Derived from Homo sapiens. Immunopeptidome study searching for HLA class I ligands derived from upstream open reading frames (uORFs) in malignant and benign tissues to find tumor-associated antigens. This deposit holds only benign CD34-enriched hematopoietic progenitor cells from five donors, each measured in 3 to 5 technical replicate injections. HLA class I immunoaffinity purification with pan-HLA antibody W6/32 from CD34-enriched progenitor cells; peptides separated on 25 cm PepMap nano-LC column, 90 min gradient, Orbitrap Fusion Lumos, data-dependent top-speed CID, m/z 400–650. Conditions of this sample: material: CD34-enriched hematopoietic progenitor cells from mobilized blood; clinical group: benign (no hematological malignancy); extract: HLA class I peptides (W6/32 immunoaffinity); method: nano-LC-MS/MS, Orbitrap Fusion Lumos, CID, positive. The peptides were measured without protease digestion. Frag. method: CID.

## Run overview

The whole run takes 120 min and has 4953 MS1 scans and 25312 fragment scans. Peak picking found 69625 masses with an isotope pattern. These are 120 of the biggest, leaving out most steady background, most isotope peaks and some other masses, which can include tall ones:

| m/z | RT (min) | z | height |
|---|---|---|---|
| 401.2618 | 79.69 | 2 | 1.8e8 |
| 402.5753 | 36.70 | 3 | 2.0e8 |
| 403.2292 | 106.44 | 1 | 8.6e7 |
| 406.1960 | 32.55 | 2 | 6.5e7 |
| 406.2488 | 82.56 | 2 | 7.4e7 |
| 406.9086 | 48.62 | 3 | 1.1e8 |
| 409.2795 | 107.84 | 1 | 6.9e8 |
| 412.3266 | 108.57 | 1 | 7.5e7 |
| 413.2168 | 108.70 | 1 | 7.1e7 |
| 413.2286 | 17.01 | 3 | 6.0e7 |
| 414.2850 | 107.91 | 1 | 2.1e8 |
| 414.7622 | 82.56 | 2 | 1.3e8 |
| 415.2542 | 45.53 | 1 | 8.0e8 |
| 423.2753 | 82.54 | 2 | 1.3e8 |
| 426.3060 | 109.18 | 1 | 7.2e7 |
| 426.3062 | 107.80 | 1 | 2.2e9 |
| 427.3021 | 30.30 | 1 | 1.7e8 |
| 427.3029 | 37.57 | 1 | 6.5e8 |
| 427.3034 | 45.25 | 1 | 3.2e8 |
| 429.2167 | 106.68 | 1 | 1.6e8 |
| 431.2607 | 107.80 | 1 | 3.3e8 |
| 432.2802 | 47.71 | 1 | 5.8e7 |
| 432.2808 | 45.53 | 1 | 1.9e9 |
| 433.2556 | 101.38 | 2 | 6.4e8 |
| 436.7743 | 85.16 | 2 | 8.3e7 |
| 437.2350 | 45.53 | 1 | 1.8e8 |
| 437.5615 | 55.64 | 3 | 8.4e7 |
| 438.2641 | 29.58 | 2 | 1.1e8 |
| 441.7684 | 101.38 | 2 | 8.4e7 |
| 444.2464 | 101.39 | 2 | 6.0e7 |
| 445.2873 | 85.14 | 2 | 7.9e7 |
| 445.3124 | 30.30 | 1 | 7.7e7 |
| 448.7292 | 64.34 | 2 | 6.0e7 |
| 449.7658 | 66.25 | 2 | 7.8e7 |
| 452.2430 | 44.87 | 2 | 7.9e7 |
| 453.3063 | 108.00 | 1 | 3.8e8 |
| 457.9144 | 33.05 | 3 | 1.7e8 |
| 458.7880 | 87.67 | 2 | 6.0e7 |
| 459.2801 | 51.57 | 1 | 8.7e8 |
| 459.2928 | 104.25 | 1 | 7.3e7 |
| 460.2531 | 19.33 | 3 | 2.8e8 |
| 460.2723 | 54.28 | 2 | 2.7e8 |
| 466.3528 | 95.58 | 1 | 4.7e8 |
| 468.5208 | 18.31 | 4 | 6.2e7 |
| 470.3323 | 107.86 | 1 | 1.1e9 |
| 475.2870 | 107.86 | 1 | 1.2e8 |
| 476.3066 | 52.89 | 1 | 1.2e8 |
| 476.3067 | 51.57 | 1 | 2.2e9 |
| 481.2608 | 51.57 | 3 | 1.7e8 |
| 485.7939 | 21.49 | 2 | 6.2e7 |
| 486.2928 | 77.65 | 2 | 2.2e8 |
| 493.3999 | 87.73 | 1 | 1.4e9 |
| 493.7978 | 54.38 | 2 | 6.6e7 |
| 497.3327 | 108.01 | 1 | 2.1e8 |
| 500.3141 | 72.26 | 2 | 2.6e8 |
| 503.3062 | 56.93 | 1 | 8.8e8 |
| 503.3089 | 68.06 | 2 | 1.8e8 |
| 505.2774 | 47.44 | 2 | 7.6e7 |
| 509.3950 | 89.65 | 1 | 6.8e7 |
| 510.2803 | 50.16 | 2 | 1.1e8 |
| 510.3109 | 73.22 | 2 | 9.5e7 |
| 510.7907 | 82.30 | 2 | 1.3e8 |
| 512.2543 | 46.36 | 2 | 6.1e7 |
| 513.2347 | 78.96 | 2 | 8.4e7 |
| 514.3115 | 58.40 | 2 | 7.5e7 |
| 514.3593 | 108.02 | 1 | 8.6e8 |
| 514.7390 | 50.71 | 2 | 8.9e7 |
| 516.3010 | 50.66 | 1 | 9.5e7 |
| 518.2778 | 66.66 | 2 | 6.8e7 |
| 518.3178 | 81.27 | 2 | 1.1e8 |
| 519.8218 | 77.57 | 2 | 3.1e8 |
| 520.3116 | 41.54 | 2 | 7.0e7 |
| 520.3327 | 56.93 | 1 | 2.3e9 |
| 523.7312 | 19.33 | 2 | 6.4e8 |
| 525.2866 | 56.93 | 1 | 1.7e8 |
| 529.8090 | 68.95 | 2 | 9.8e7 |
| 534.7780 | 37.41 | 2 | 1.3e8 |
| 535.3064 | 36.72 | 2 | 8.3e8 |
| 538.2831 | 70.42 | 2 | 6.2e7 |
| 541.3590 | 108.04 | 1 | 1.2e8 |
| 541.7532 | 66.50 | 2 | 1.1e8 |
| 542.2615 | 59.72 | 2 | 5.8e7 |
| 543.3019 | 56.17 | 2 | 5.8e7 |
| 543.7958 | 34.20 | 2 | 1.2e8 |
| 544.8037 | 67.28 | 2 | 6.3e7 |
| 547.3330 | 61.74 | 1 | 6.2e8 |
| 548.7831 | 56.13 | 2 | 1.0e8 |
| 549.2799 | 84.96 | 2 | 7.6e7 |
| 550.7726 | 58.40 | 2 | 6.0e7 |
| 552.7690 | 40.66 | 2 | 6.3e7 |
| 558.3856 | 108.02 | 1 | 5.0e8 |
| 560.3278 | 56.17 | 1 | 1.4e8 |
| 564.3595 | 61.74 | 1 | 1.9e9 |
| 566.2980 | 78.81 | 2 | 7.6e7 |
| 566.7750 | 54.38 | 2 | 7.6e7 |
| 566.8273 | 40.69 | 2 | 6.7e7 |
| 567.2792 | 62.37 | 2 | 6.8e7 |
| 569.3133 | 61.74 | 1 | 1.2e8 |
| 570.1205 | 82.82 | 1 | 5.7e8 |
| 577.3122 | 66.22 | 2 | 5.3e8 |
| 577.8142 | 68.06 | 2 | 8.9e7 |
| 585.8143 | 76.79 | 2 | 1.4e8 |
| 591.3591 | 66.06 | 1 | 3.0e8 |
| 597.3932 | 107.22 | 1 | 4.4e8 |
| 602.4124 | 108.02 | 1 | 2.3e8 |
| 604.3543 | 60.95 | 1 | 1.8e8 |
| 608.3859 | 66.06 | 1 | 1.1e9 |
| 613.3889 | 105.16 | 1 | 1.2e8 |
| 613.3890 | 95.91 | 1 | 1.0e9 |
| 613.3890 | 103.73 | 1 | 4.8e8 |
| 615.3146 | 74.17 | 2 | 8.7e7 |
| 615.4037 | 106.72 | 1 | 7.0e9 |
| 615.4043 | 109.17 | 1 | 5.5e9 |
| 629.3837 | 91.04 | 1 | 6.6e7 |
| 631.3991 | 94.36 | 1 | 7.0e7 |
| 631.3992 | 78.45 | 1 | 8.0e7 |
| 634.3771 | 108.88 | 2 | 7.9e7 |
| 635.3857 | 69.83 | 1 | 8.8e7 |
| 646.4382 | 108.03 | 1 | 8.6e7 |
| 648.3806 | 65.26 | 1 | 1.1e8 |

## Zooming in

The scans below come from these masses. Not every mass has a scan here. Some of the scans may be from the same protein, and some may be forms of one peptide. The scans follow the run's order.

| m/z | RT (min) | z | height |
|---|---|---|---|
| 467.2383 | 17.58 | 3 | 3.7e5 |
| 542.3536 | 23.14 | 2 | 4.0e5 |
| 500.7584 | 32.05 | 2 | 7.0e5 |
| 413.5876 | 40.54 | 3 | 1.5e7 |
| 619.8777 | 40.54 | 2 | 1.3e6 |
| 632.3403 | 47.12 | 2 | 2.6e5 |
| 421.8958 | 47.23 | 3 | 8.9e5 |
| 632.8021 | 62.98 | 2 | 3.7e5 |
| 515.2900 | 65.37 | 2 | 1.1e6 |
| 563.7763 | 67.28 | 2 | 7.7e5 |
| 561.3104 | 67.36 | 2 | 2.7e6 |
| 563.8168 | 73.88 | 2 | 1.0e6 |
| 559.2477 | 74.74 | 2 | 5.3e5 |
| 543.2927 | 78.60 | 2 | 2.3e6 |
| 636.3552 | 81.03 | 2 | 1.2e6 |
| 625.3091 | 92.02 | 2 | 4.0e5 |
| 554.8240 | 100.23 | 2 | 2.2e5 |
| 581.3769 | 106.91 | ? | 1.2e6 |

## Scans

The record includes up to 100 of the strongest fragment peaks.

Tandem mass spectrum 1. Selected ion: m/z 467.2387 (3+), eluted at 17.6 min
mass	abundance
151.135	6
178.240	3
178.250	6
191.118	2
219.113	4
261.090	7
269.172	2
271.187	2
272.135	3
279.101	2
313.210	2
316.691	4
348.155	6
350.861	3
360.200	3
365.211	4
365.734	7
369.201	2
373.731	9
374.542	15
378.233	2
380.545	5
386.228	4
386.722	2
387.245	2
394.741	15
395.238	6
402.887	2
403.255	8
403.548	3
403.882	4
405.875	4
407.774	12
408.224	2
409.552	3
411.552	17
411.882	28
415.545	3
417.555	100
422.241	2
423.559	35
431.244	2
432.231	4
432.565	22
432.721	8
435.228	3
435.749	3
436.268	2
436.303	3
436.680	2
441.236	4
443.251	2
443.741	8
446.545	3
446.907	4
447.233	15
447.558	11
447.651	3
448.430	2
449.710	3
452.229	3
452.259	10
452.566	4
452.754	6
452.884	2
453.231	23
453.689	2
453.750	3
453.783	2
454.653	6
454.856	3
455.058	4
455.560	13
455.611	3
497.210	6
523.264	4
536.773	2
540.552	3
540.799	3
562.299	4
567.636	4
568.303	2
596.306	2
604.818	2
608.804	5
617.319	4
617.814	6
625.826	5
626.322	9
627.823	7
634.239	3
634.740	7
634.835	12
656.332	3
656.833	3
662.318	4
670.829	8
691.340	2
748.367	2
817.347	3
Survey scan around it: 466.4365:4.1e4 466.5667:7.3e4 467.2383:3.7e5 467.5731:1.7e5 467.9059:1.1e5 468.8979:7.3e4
Possible peptides:
* RRYRRDFAEM (90%)
Source protein: Apoptosis regulator Bcl-2 (BCL2, P10415)
Labelled peaks: 261.090 = y2-H2O, 279.101 = y2, 313.210 = b2, 316.691 = b4^2, 386.228 = b5-NH3^2, 394.741 = b5^2, 443.251 = b6-H2O^2, 443.741 = b6-NH3^2, 452.259 = b6^2, 497.210 = y4, 617.319 = b9-NH3^2, 625.826 = b9^2

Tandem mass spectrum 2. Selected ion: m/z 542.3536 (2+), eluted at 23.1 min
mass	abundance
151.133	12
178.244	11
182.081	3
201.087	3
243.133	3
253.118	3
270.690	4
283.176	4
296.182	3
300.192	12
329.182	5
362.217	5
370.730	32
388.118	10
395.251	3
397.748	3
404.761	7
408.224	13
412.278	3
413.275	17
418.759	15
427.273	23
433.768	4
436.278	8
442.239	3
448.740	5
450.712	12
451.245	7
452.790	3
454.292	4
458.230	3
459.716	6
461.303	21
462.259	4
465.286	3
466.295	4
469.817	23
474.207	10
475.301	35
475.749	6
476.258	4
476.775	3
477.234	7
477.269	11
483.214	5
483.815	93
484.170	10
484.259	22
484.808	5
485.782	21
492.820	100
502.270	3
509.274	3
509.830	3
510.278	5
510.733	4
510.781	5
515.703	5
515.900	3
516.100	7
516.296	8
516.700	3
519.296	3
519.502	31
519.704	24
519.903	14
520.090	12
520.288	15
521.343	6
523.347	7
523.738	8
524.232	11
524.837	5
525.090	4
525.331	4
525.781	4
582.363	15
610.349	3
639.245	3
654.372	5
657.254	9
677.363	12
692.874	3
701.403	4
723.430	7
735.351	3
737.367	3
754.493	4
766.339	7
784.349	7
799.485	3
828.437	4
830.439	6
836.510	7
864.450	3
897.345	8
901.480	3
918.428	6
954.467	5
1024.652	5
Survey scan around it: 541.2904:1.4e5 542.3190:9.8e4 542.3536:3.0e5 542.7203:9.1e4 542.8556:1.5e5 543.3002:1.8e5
Possible peptides:
* RRVKAELLV (98%)
Source protein: Katanin p60 ATPase-containing subunit A1 (KATNA1, O75449)
Labelled peaks: 270.690 = b4^2, 296.182 = b2-NH3, 329.182 = int(KAE), 362.217 = b6-NH3^2, 370.730 = b6^2, 395.251 = b3-NH3, 412.278 = b3, 418.759 = b7-NH3^2, 427.273 = b7^2, 475.301 = b8-NH3^2, 483.815 = b8^2, 523.347 = b4-NH3, 723.430 = b6-NH3, 836.510 = b7-NH3

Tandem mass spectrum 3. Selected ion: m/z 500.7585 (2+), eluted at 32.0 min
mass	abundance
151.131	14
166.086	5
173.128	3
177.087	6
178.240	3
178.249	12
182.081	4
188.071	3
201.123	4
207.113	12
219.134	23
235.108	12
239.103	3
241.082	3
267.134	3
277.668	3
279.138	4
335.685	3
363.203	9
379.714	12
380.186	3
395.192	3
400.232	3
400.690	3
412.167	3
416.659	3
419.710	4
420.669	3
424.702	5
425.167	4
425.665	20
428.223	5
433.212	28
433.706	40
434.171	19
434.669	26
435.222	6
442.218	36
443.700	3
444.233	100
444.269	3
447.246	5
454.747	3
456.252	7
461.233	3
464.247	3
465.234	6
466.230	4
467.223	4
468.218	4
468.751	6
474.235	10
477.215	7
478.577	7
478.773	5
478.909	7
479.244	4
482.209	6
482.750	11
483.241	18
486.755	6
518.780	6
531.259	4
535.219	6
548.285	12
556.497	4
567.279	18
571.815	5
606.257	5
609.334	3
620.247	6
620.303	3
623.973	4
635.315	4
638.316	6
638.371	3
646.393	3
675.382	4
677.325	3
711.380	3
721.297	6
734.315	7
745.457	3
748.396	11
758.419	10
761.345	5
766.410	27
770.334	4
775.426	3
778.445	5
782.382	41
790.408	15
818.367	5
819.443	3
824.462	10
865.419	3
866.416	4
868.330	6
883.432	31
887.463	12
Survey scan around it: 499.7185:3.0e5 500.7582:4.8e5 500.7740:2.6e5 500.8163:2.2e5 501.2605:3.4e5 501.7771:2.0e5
Possible peptides:
* YAKANSFTV (99%)
Source protein: Vigilin (HDLBP, Q00341)
Labelled peaks: 201.123 = y2-H2O, 207.113 = a2, 219.134 = y2, 235.108 = b2, 363.203 = b3, 433.212 = b8-H2O^2, 433.706 = b8-NH3^2, 435.222 = y4-H2O, 442.218 = b8^2, 531.259 = b5-NH3, 548.285 = b5, 567.279 = y5, 620.303 = y6-H2O, 635.315 = b6, 638.316 = y6, 748.396 = y7-H2O, 766.410 = y7, 782.382 = b7, 819.443 = y8-H2O, 865.419 = b8-H2O, 883.432 = b8

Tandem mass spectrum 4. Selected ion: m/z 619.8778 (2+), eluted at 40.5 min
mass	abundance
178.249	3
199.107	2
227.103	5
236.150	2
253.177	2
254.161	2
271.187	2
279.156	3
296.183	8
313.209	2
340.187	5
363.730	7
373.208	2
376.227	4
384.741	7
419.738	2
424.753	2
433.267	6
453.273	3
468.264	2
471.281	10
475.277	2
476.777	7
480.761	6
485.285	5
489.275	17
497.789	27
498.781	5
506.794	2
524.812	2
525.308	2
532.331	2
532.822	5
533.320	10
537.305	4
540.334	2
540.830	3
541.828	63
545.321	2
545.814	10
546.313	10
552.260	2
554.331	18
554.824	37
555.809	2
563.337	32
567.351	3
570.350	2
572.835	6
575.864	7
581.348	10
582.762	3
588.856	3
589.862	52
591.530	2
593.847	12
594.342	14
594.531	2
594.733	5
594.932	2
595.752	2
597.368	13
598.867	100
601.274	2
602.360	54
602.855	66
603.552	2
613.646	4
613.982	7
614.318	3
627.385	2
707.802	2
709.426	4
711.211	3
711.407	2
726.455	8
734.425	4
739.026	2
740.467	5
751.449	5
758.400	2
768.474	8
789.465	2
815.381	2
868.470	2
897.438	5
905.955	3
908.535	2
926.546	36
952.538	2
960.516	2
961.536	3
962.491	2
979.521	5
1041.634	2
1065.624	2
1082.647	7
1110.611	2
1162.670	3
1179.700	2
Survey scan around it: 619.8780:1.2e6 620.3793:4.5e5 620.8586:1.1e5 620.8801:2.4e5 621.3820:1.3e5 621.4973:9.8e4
Possible peptides:
* RRWLRPELL (99%)
Source protein: Zinc finger protein 394 (ZNF394, Q53GI3)
Labelled peaks: 296.183 = b2-NH3, 313.209 = b2, 340.187 = int(PEL), 376.227 = b5-NH3^2, 384.741 = b5^2, 424.753 = b6-NH3^2, 433.267 = b6^2, 453.273 = y4-H2O, 471.281 = y4, 489.275 = b7-NH3^2, 497.789 = b7^2, 532.822 = y8-H2O^2, 533.320 = y8-NH3^2, 541.828 = y8^2, 545.321 = b8-H2O^2, 545.814 = b8-NH3^2, 546.313 = b8-NH3^2 M+1, 554.331 = b8^2, 627.385 = y5, 740.467 = y6, 751.449 = b5-NH3, 768.474 = b5, 908.535 = y7-H2O, 926.546 = y7, 1065.624 = y8-NH3, 1082.647 = y8

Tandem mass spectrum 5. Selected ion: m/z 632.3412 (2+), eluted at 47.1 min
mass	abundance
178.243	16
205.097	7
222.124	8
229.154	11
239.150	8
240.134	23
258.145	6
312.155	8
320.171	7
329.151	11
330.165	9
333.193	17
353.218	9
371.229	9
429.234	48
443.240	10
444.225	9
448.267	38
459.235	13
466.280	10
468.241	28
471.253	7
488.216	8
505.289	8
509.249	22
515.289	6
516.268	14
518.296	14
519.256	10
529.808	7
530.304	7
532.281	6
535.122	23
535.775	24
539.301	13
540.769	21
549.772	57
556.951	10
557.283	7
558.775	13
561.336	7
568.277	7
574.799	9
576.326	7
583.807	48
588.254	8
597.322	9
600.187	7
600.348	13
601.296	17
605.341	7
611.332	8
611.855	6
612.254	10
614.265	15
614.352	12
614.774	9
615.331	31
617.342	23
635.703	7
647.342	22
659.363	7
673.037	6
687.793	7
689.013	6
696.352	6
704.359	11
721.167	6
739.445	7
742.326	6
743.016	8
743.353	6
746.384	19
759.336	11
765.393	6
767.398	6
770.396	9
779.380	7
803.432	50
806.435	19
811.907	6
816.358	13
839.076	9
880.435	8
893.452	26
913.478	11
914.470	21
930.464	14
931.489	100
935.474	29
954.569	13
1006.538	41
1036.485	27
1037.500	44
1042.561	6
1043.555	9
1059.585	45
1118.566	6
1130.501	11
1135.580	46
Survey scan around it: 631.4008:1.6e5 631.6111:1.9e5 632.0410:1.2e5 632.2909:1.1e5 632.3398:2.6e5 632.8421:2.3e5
Possible peptides:
* KELFEGVQKW (99%)
Source protein: Protein regulator of cytokinesis 1 (PRC1, O43663)
Labelled peaks: 205.097 = y1, 240.134 = b2-H2O, 258.145 = b2, 333.193 = y2, 353.218 = b3-H2O, 371.229 = b3, 443.240 = y3-H2O, 444.225 = y3-NH3, 518.296 = b4, 617.342 = y5, 647.342 = b5, 704.359 = b6, 746.384 = y6, 803.432 = b7, 893.452 = y7, 913.478 = b8-H2O, 914.470 = b8-NH3, 931.489 = b8, 1006.538 = y8, 1042.561 = b9-NH3, 1059.585 = b9, 1135.580 = y9
Another precursor seems to contribute: RYKGPGFEYF [z=2] - 320.171 = b2, 329.151 = y2, 448.267 = b3, 505.289 = b4, 659.363 = b6, 759.336 = y6, 806.435 = b7, 816.358 = y7, 935.474 = b8

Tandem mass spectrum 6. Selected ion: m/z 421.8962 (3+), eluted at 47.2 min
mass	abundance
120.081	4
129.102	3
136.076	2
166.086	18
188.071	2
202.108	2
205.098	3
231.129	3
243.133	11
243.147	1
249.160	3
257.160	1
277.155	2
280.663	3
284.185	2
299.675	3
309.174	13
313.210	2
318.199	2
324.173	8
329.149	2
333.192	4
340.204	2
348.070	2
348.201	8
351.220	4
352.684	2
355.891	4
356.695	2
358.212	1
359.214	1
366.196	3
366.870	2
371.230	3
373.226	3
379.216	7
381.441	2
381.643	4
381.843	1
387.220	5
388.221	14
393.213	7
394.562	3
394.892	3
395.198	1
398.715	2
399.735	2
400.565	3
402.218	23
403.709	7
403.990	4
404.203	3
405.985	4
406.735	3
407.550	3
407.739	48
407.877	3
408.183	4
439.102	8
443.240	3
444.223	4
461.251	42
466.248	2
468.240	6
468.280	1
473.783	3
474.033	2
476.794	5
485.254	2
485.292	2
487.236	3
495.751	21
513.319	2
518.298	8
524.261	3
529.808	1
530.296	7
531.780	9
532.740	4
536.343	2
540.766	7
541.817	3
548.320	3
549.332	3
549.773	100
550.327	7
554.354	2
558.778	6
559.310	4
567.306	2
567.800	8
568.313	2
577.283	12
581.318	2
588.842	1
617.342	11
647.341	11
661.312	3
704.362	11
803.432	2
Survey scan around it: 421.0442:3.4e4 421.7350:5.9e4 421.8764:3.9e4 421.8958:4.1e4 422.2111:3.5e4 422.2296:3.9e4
The same neutral mass as scan 5, at another charge and at about the same time. The peaks in common include that scan's b3, b4, b5, b6, b7, y1, y2 and y5.
Possible peptides:
* KELFEGVQKW (99%)
Source protein: Protein regulator of cytokinesis 1 (PRC1, O43663)
Labelled peaks: 120.081 = Imm-F, 205.098 = y1, 231.129 = y3^2, 280.663 = y4^2, 309.174 = y5^2, 324.173 = b5^2, 333.192 = y2, 352.684 = b6^2, 371.230 = b3, 393.213 = b7-H2O^2, 402.218 = b7^2, 443.240 = y3-H2O, 444.223 = y3-NH3, 461.251 = y3, 466.248 = b8^2, 518.298 = b4, 530.296 = b9^2, 617.342 = y5, 647.341 = b5, 704.362 = b6, 803.432 = b7

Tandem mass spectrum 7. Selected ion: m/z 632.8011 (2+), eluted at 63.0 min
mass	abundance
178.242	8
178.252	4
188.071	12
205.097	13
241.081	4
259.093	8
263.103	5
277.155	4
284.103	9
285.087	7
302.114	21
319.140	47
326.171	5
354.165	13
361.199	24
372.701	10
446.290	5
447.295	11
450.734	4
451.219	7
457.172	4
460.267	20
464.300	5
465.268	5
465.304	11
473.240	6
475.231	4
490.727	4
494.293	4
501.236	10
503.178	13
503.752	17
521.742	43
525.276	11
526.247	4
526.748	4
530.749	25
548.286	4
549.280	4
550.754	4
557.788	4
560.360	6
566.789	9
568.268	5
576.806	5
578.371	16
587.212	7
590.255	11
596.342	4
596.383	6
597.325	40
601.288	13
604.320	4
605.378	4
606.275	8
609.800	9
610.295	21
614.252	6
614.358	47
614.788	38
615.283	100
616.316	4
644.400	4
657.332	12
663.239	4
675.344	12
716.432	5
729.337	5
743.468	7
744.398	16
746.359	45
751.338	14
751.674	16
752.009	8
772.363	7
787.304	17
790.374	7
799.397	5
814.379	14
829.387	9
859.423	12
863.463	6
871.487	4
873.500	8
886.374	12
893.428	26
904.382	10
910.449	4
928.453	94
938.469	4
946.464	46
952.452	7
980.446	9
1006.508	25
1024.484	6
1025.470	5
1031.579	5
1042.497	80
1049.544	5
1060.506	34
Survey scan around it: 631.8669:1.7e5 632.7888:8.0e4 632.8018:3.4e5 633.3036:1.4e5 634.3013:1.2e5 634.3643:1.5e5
Possible peptides:
* EELFRDGVNW (99%)
Source protein: Apoptosis regulator Bcl-2 (BCL2, P10415)
Labelled peaks: 205.097 = y1, 241.081 = b2-H2O, 259.093 = b2, 302.114 = y2-NH3, 319.140 = y2, 354.165 = b3-H2O, 475.231 = y4, 501.236 = b4-H2O, 590.255 = y5, 657.332 = b5-H2O, 675.344 = b5, 729.337 = y6-NH3, 746.359 = y6, 772.363 = b6-H2O, 790.374 = b6, 829.387 = b7-H2O, 893.428 = y7, 928.453 = b8-H2O, 946.464 = b8, 1006.508 = y8, 1042.497 = b9-H2O, 1060.506 = b9
Another precursor seems to contribute: EEFDFHVRW [z=2] - 361.199 = y2, 460.267 = y3, 597.325 = y4, 744.398 = y5, 859.423 = y6, 904.382 = b7

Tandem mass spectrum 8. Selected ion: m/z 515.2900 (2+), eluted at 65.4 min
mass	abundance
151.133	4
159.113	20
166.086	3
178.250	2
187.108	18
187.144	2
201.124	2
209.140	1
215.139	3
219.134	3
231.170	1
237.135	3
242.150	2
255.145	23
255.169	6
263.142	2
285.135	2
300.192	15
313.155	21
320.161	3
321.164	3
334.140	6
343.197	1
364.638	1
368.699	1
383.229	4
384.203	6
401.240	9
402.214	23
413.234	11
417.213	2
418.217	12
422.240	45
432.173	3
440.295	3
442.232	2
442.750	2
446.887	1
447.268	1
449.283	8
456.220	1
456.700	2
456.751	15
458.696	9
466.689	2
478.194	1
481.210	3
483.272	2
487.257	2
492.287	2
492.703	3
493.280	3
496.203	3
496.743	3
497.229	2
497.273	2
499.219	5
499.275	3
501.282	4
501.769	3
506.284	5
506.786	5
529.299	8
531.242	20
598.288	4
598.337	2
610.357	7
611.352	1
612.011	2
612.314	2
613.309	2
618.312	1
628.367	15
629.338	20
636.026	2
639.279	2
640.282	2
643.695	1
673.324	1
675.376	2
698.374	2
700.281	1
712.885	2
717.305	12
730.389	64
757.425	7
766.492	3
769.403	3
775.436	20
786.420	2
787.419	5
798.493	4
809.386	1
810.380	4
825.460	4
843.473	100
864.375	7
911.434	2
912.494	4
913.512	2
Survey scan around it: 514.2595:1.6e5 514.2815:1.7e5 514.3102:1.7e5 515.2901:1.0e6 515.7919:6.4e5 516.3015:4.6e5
Possible peptides:
* SVITQVFHV (99%)
Source protein: Vigilin (HDLBP, Q00341)
Labelled peaks: 159.113 = a2, 187.108 = b2, 187.144 = int(IT-CO), 215.139 = int(IT), 237.135 = y2-H2O, 255.145 = y2, 285.135 = int(FH), 300.192 = b3, 343.197 = int(ITQ), 383.229 = b4-H2O, 384.203 = y3-H2O, 401.240 = b4, 402.214 = y3, 413.234 = y7-H2O^2, 422.240 = y7^2, 456.751 = b8^2, 483.272 = y4-H2O, 501.282 = y4, 506.284 = parent-H2O^2, 506.786 = parent-H2O^2 M+1, 529.299 = b5, 610.357 = b6-H2O, 612.314 = y5-NH3, 628.367 = b6, 629.338 = y5, 730.389 = y6, 757.425 = b7-H2O, 775.436 = b7, 825.460 = y7-H2O, 843.473 = y7, 912.494 = b8
Another precursor seems to contribute: STDQVGEFF [z=2] - 166.086 = y1, 313.155 = y2, 432.173 = b4, 499.219 = y4, 531.242 = b5, 598.288 = y5, 717.305 = b7, 864.375 = b8

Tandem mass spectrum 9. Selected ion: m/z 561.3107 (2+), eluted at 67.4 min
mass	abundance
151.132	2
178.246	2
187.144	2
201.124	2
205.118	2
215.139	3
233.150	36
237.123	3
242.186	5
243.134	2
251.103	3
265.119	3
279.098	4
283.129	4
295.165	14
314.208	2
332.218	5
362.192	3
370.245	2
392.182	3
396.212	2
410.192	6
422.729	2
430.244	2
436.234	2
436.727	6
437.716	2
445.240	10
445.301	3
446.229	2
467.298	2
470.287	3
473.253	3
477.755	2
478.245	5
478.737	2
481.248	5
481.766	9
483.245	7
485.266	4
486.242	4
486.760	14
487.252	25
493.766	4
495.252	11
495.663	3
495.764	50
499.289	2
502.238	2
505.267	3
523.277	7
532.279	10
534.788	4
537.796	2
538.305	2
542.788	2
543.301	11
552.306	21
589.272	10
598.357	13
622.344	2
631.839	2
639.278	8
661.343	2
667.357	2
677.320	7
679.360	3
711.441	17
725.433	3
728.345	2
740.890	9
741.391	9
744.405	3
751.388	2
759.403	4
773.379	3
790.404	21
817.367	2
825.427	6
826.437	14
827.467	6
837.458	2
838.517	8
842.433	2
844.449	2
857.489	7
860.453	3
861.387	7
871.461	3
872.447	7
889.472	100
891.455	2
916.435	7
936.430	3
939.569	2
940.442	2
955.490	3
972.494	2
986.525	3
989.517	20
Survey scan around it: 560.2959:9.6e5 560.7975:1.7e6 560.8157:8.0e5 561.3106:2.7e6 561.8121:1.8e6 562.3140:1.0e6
Possible peptides:
* QRMNFLVTL (99%)
Source protein: Piezo-type mechanosensitive ion channel component 1 (PIEZO1, Q92508)
Labelled peaks: 201.124 = int(VT), 215.139 = y2-H2O, 233.150 = y2, 314.208 = y3-H2O, 332.218 = y3, 436.234 = b7-H2O^2, 436.727 = b7-NH3^2, 445.240 = b7^2, 445.301 = y4, 486.760 = b8-H2O^2, 487.252 = b8-NH3^2, 495.764 = b8^2, 552.306 = parent-H2O^2, 677.320 = b5, 773.379 = b6-NH3, 790.404 = b6, 837.458 = y7, 871.461 = b7-H2O, 872.447 = b7-NH3, 889.472 = b7
Another precursor seems to contribute: NRLDLLITY [z=2] - 283.129 = y2, 396.212 = y3, 725.433 = b6, 838.517 = b7, 939.569 = b8

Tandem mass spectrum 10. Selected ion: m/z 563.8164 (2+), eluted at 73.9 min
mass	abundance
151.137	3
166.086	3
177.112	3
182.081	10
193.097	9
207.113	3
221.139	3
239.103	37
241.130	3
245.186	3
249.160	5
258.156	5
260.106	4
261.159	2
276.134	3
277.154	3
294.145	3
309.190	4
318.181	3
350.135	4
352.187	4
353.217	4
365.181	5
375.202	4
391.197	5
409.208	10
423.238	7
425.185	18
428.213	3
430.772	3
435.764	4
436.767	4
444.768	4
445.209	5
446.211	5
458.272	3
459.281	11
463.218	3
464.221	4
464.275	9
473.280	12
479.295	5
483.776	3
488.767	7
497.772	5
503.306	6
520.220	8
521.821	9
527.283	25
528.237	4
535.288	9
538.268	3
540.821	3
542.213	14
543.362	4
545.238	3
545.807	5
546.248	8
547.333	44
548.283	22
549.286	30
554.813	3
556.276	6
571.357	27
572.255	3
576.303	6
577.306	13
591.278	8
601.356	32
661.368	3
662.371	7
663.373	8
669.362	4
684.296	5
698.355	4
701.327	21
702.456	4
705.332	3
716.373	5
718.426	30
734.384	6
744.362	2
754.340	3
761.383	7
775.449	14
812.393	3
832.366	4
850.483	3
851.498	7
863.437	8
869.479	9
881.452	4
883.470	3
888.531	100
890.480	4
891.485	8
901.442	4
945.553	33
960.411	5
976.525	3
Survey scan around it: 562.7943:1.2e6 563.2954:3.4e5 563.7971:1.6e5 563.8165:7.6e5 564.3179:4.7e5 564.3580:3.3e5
Possible peptides:
* TRISIFGLGY (99%)
Source protein: Piezo-type mechanosensitive ion channel component 1 (PIEZO1, Q92508)
Labelled peaks: 182.081 = y1, 239.103 = y2, 241.130 = b2-NH3, 258.156 = b2, 318.181 = int(IFG), 352.187 = y3, 375.202 = int(FGLG), 391.197 = y4-H2O, 409.208 = y4, 435.764 = b8-H2O^2, 444.768 = b8^2, 458.272 = b4, 464.275 = b9-H2O^2, 473.280 = b9^2, 543.362 = a5, 554.813 = parent-H2O^2, 556.276 = y5, 571.357 = b5, 669.362 = y6, 718.426 = b6, 775.449 = b7, 869.479 = y8, 888.531 = b8, 945.553 = b9

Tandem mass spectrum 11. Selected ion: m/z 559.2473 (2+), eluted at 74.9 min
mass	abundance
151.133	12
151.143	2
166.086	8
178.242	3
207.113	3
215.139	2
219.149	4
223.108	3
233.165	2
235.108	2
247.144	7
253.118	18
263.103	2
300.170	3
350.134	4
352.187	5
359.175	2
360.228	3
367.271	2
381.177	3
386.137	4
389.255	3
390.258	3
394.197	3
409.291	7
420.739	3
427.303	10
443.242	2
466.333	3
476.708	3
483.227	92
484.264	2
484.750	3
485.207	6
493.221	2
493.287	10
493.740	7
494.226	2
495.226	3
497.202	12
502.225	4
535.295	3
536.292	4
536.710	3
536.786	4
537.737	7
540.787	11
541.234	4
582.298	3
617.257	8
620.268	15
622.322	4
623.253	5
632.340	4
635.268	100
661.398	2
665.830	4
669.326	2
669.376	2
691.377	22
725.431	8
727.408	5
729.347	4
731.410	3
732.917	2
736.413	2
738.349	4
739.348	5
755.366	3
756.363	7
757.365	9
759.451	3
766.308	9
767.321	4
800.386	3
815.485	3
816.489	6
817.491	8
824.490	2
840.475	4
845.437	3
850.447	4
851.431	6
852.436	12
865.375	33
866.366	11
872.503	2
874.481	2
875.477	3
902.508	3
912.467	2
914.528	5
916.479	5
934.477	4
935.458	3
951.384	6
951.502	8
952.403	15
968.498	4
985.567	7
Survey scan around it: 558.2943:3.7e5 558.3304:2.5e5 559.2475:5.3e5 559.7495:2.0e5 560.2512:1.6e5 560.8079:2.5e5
Possible peptides:
* EEYGGVMVSF (99%)
Source protein: Vigilin (HDLBP, Q00341)
Labelled peaks: 166.086 = y1, 235.108 = y2-H2O, 253.118 = y2, 350.134 = int(EYG), 352.187 = y3, 483.227 = y4, 582.298 = y5, 617.257 = b6-H2O, 635.268 = b6, 766.308 = b7, 865.375 = b8, 952.403 = b9

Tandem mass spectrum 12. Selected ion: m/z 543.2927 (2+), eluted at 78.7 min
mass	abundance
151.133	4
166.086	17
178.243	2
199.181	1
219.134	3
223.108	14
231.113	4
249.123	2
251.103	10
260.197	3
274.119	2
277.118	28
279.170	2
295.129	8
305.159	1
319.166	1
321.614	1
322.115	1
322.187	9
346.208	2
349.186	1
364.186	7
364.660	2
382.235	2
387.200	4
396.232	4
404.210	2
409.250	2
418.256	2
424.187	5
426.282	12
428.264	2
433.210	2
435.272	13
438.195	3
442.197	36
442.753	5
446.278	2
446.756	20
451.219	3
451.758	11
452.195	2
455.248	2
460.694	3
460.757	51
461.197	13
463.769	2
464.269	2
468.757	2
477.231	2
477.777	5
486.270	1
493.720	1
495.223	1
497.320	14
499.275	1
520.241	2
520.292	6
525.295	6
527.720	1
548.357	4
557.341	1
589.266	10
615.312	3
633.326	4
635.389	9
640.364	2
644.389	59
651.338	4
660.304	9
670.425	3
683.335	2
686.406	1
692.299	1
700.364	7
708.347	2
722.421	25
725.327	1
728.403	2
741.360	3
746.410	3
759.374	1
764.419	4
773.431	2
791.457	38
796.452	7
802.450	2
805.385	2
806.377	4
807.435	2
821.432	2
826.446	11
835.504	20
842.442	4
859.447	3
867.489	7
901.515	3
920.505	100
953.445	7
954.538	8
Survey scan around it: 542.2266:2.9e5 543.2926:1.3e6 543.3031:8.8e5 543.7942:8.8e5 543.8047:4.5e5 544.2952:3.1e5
Possible peptides:
* GRIVAFFEF (99%)
Source protein: Apoptosis regulator Bcl-2 (BCL2, P10415)
Labelled peaks: 166.086 = y1, 277.118 = y2-H2O, 295.129 = y2, 396.232 = b7^2, 424.187 = y3-H2O, 426.282 = b4, 442.197 = y3, 460.757 = b8^2, 495.223 = int(AFFE), 497.320 = b5, 589.266 = y4, 644.389 = b6, 660.304 = y5, 741.360 = y6-H2O, 759.374 = y6, 791.457 = b7, 920.505 = b8
Another precursor seems to contribute: SYLSSILRF [z=2] - 251.103 = b2, 322.187 = y2, 364.186 = b3, 435.272 = y3, 451.219 = b4, 548.357 = y4, 635.389 = y5, 651.338 = b6, 722.421 = y6, 764.419 = b7, 835.504 = y7

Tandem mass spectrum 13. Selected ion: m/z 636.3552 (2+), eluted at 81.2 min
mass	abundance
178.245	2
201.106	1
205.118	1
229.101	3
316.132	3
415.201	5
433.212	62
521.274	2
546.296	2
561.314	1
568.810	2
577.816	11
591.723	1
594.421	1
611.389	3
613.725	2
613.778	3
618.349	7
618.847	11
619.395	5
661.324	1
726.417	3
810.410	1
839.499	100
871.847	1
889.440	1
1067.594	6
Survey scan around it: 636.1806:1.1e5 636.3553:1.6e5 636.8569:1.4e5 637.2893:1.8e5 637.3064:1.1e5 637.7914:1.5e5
Possible peptides:
* RLLDLDIPMSV (50%)
* RILDIDIPMSV (50%)
The sequence fits with Ile and with Leu.
Source protein: Upstream-binding protein 1 (UBP1, Q9NZI7) (or a close relative)
Labelled peaks for the leading candidate: 201.106 = int(PM-CO), 205.118 = y2, 229.101 = int(PM), 316.132 = int(PMS), 415.201 = y4-H2O, 433.212 = y4, 546.296 = y5, 568.810 = b10-H2O^2, 577.816 = b10^2, 611.389 = b5, 661.324 = y6, 726.417 = b6, 839.499 = b7, 889.440 = y8, 1067.594 = b9

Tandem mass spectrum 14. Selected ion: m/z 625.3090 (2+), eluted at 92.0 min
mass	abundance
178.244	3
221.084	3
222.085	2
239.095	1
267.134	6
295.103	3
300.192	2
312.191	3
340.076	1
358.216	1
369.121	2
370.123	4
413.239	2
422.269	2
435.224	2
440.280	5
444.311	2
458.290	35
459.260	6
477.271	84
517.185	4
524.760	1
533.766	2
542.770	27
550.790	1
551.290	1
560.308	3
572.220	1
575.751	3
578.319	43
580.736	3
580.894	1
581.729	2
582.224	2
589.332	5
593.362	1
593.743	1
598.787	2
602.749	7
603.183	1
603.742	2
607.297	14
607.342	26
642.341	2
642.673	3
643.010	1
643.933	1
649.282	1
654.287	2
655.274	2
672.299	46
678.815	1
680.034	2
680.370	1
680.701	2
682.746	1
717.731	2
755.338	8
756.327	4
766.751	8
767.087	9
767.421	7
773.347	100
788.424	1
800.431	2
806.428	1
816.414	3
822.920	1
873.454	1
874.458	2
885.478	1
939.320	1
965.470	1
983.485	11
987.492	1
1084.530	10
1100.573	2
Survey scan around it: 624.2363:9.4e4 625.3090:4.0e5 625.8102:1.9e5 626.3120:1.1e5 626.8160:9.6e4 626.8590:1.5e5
Possible peptides:
* QWEDLTPLTF (99%)
Source protein: V-type proton ATPase subunit S1 (ATP6AP1, Q15904)
Labelled peaks: 267.134 = y2, 312.191 = int(LTP), 413.239 = int(TPLT), 459.260 = y4-H2O, 477.271 = y4, 560.308 = y5-H2O, 578.319 = y5, 654.287 = b5-H2O, 655.274 = b5-NH3, 672.299 = b5, 755.338 = b6-H2O, 756.327 = b6-NH3, 773.347 = b6, 788.424 = y7-H2O, 806.428 = y7, 965.470 = b8-H2O, 983.485 = b8, 1084.530 = b9

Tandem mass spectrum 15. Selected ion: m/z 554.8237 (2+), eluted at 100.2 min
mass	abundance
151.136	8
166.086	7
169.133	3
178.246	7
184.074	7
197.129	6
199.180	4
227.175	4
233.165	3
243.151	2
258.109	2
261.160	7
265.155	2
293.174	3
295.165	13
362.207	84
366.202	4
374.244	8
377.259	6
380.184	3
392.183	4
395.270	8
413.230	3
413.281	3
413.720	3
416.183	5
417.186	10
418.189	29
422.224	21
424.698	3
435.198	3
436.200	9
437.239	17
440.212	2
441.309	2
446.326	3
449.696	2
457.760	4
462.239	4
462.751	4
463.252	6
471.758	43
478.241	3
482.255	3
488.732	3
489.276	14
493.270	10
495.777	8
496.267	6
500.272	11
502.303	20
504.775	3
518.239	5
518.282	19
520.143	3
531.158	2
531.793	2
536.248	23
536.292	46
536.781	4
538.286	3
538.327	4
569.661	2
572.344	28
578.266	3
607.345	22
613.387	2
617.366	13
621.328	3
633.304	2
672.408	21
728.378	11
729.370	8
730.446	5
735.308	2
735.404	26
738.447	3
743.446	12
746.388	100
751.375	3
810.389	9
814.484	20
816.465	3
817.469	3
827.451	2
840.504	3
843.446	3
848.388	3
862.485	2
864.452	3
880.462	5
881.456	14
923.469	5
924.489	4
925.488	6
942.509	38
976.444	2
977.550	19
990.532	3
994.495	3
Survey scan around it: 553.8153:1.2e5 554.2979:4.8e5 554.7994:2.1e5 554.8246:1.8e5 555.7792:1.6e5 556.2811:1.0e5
Possible peptides:
* FLIGAGIAAYL (99%)
Source protein: Phospholipid phosphatase-related protein type 3 (PLPPR3, Q6T4P5)
Labelled peaks: 233.165 = a2, 243.151 = b2-H2O, 261.160 = b2, 295.165 = y2, 366.202 = y3, 374.244 = b3, 437.239 = y4, 502.303 = b5, 607.345 = y6, 672.408 = b7, 735.404 = y8, 743.446 = b8, 814.484 = b9, 977.550 = b10
Another precursor seems to contribute: QYPFPLPVF [z=2] - 166.086 = y1, 265.155 = y2, 362.207 = y3, 536.248 = b4, 572.344 = y5, 633.304 = b5, 746.388 = b6, 816.465 = y7, 843.446 = b7, 942.509 = b8

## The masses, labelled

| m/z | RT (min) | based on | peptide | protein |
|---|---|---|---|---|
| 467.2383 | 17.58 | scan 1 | RRYRRDFAEM | BCL2 |
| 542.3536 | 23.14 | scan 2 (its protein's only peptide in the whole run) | RRVKAELLV | KATNA1 (rests on one peptide) |
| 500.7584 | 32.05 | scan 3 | YAKANSFTV | HDLBP |
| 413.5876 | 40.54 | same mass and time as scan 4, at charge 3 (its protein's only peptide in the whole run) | RRWLRPELL | ZNF394 (rests on one peptide) |
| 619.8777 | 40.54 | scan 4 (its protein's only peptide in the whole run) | RRWLRPELL | ZNF394 (rests on one peptide) |
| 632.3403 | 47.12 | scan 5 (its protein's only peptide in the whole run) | KELFEGVQKW | PRC1 (rests on one peptide) |
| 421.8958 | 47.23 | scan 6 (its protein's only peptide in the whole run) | KELFEGVQKW | PRC1 (rests on one peptide) |
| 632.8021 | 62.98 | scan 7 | EELFRDGVNW | BCL2 |
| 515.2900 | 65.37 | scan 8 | SVITQVFHV | HDLBP |
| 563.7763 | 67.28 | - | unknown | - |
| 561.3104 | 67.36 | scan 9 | QRMNFLVTL | PIEZO1 |
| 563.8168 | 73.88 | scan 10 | TRISIFGLGY | PIEZO1 |
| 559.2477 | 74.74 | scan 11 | EEYGGVMVSF | HDLBP |
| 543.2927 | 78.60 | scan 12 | GRIVAFFEF | BCL2 |
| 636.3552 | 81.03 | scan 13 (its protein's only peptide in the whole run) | RLLDLDIPMSV (I or L uncertain) | UBP1 (or a close relative) (rests on one peptide) |
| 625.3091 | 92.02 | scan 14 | QWEDLTPLTF | ATP6AP1 |
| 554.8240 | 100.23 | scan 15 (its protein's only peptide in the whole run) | FLIGAGIAAYL | PLPPR3 (rests on one peptide) |
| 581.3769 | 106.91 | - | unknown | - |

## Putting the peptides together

- Scans 1, 7 and 12: 3 peptides of Apoptosis regulator Bcl-2 (BCL2, P10415). These scans cover residues 106-115 and 135-153 of its 239 residues.
- Scans 3, 8 and 11: 3 peptides of Vigilin (HDLBP, Q00341). These scans cover residues 74-82, 358-366 and 828-837 of its 1268 residues.
- Scans 9 and 10: 2 peptides of Piezo-type mechanosensitive ion channel component 1 (PIEZO1, Q92508). These scans cover residues 1009-1017 and 1180-1189 of its 2521 residues.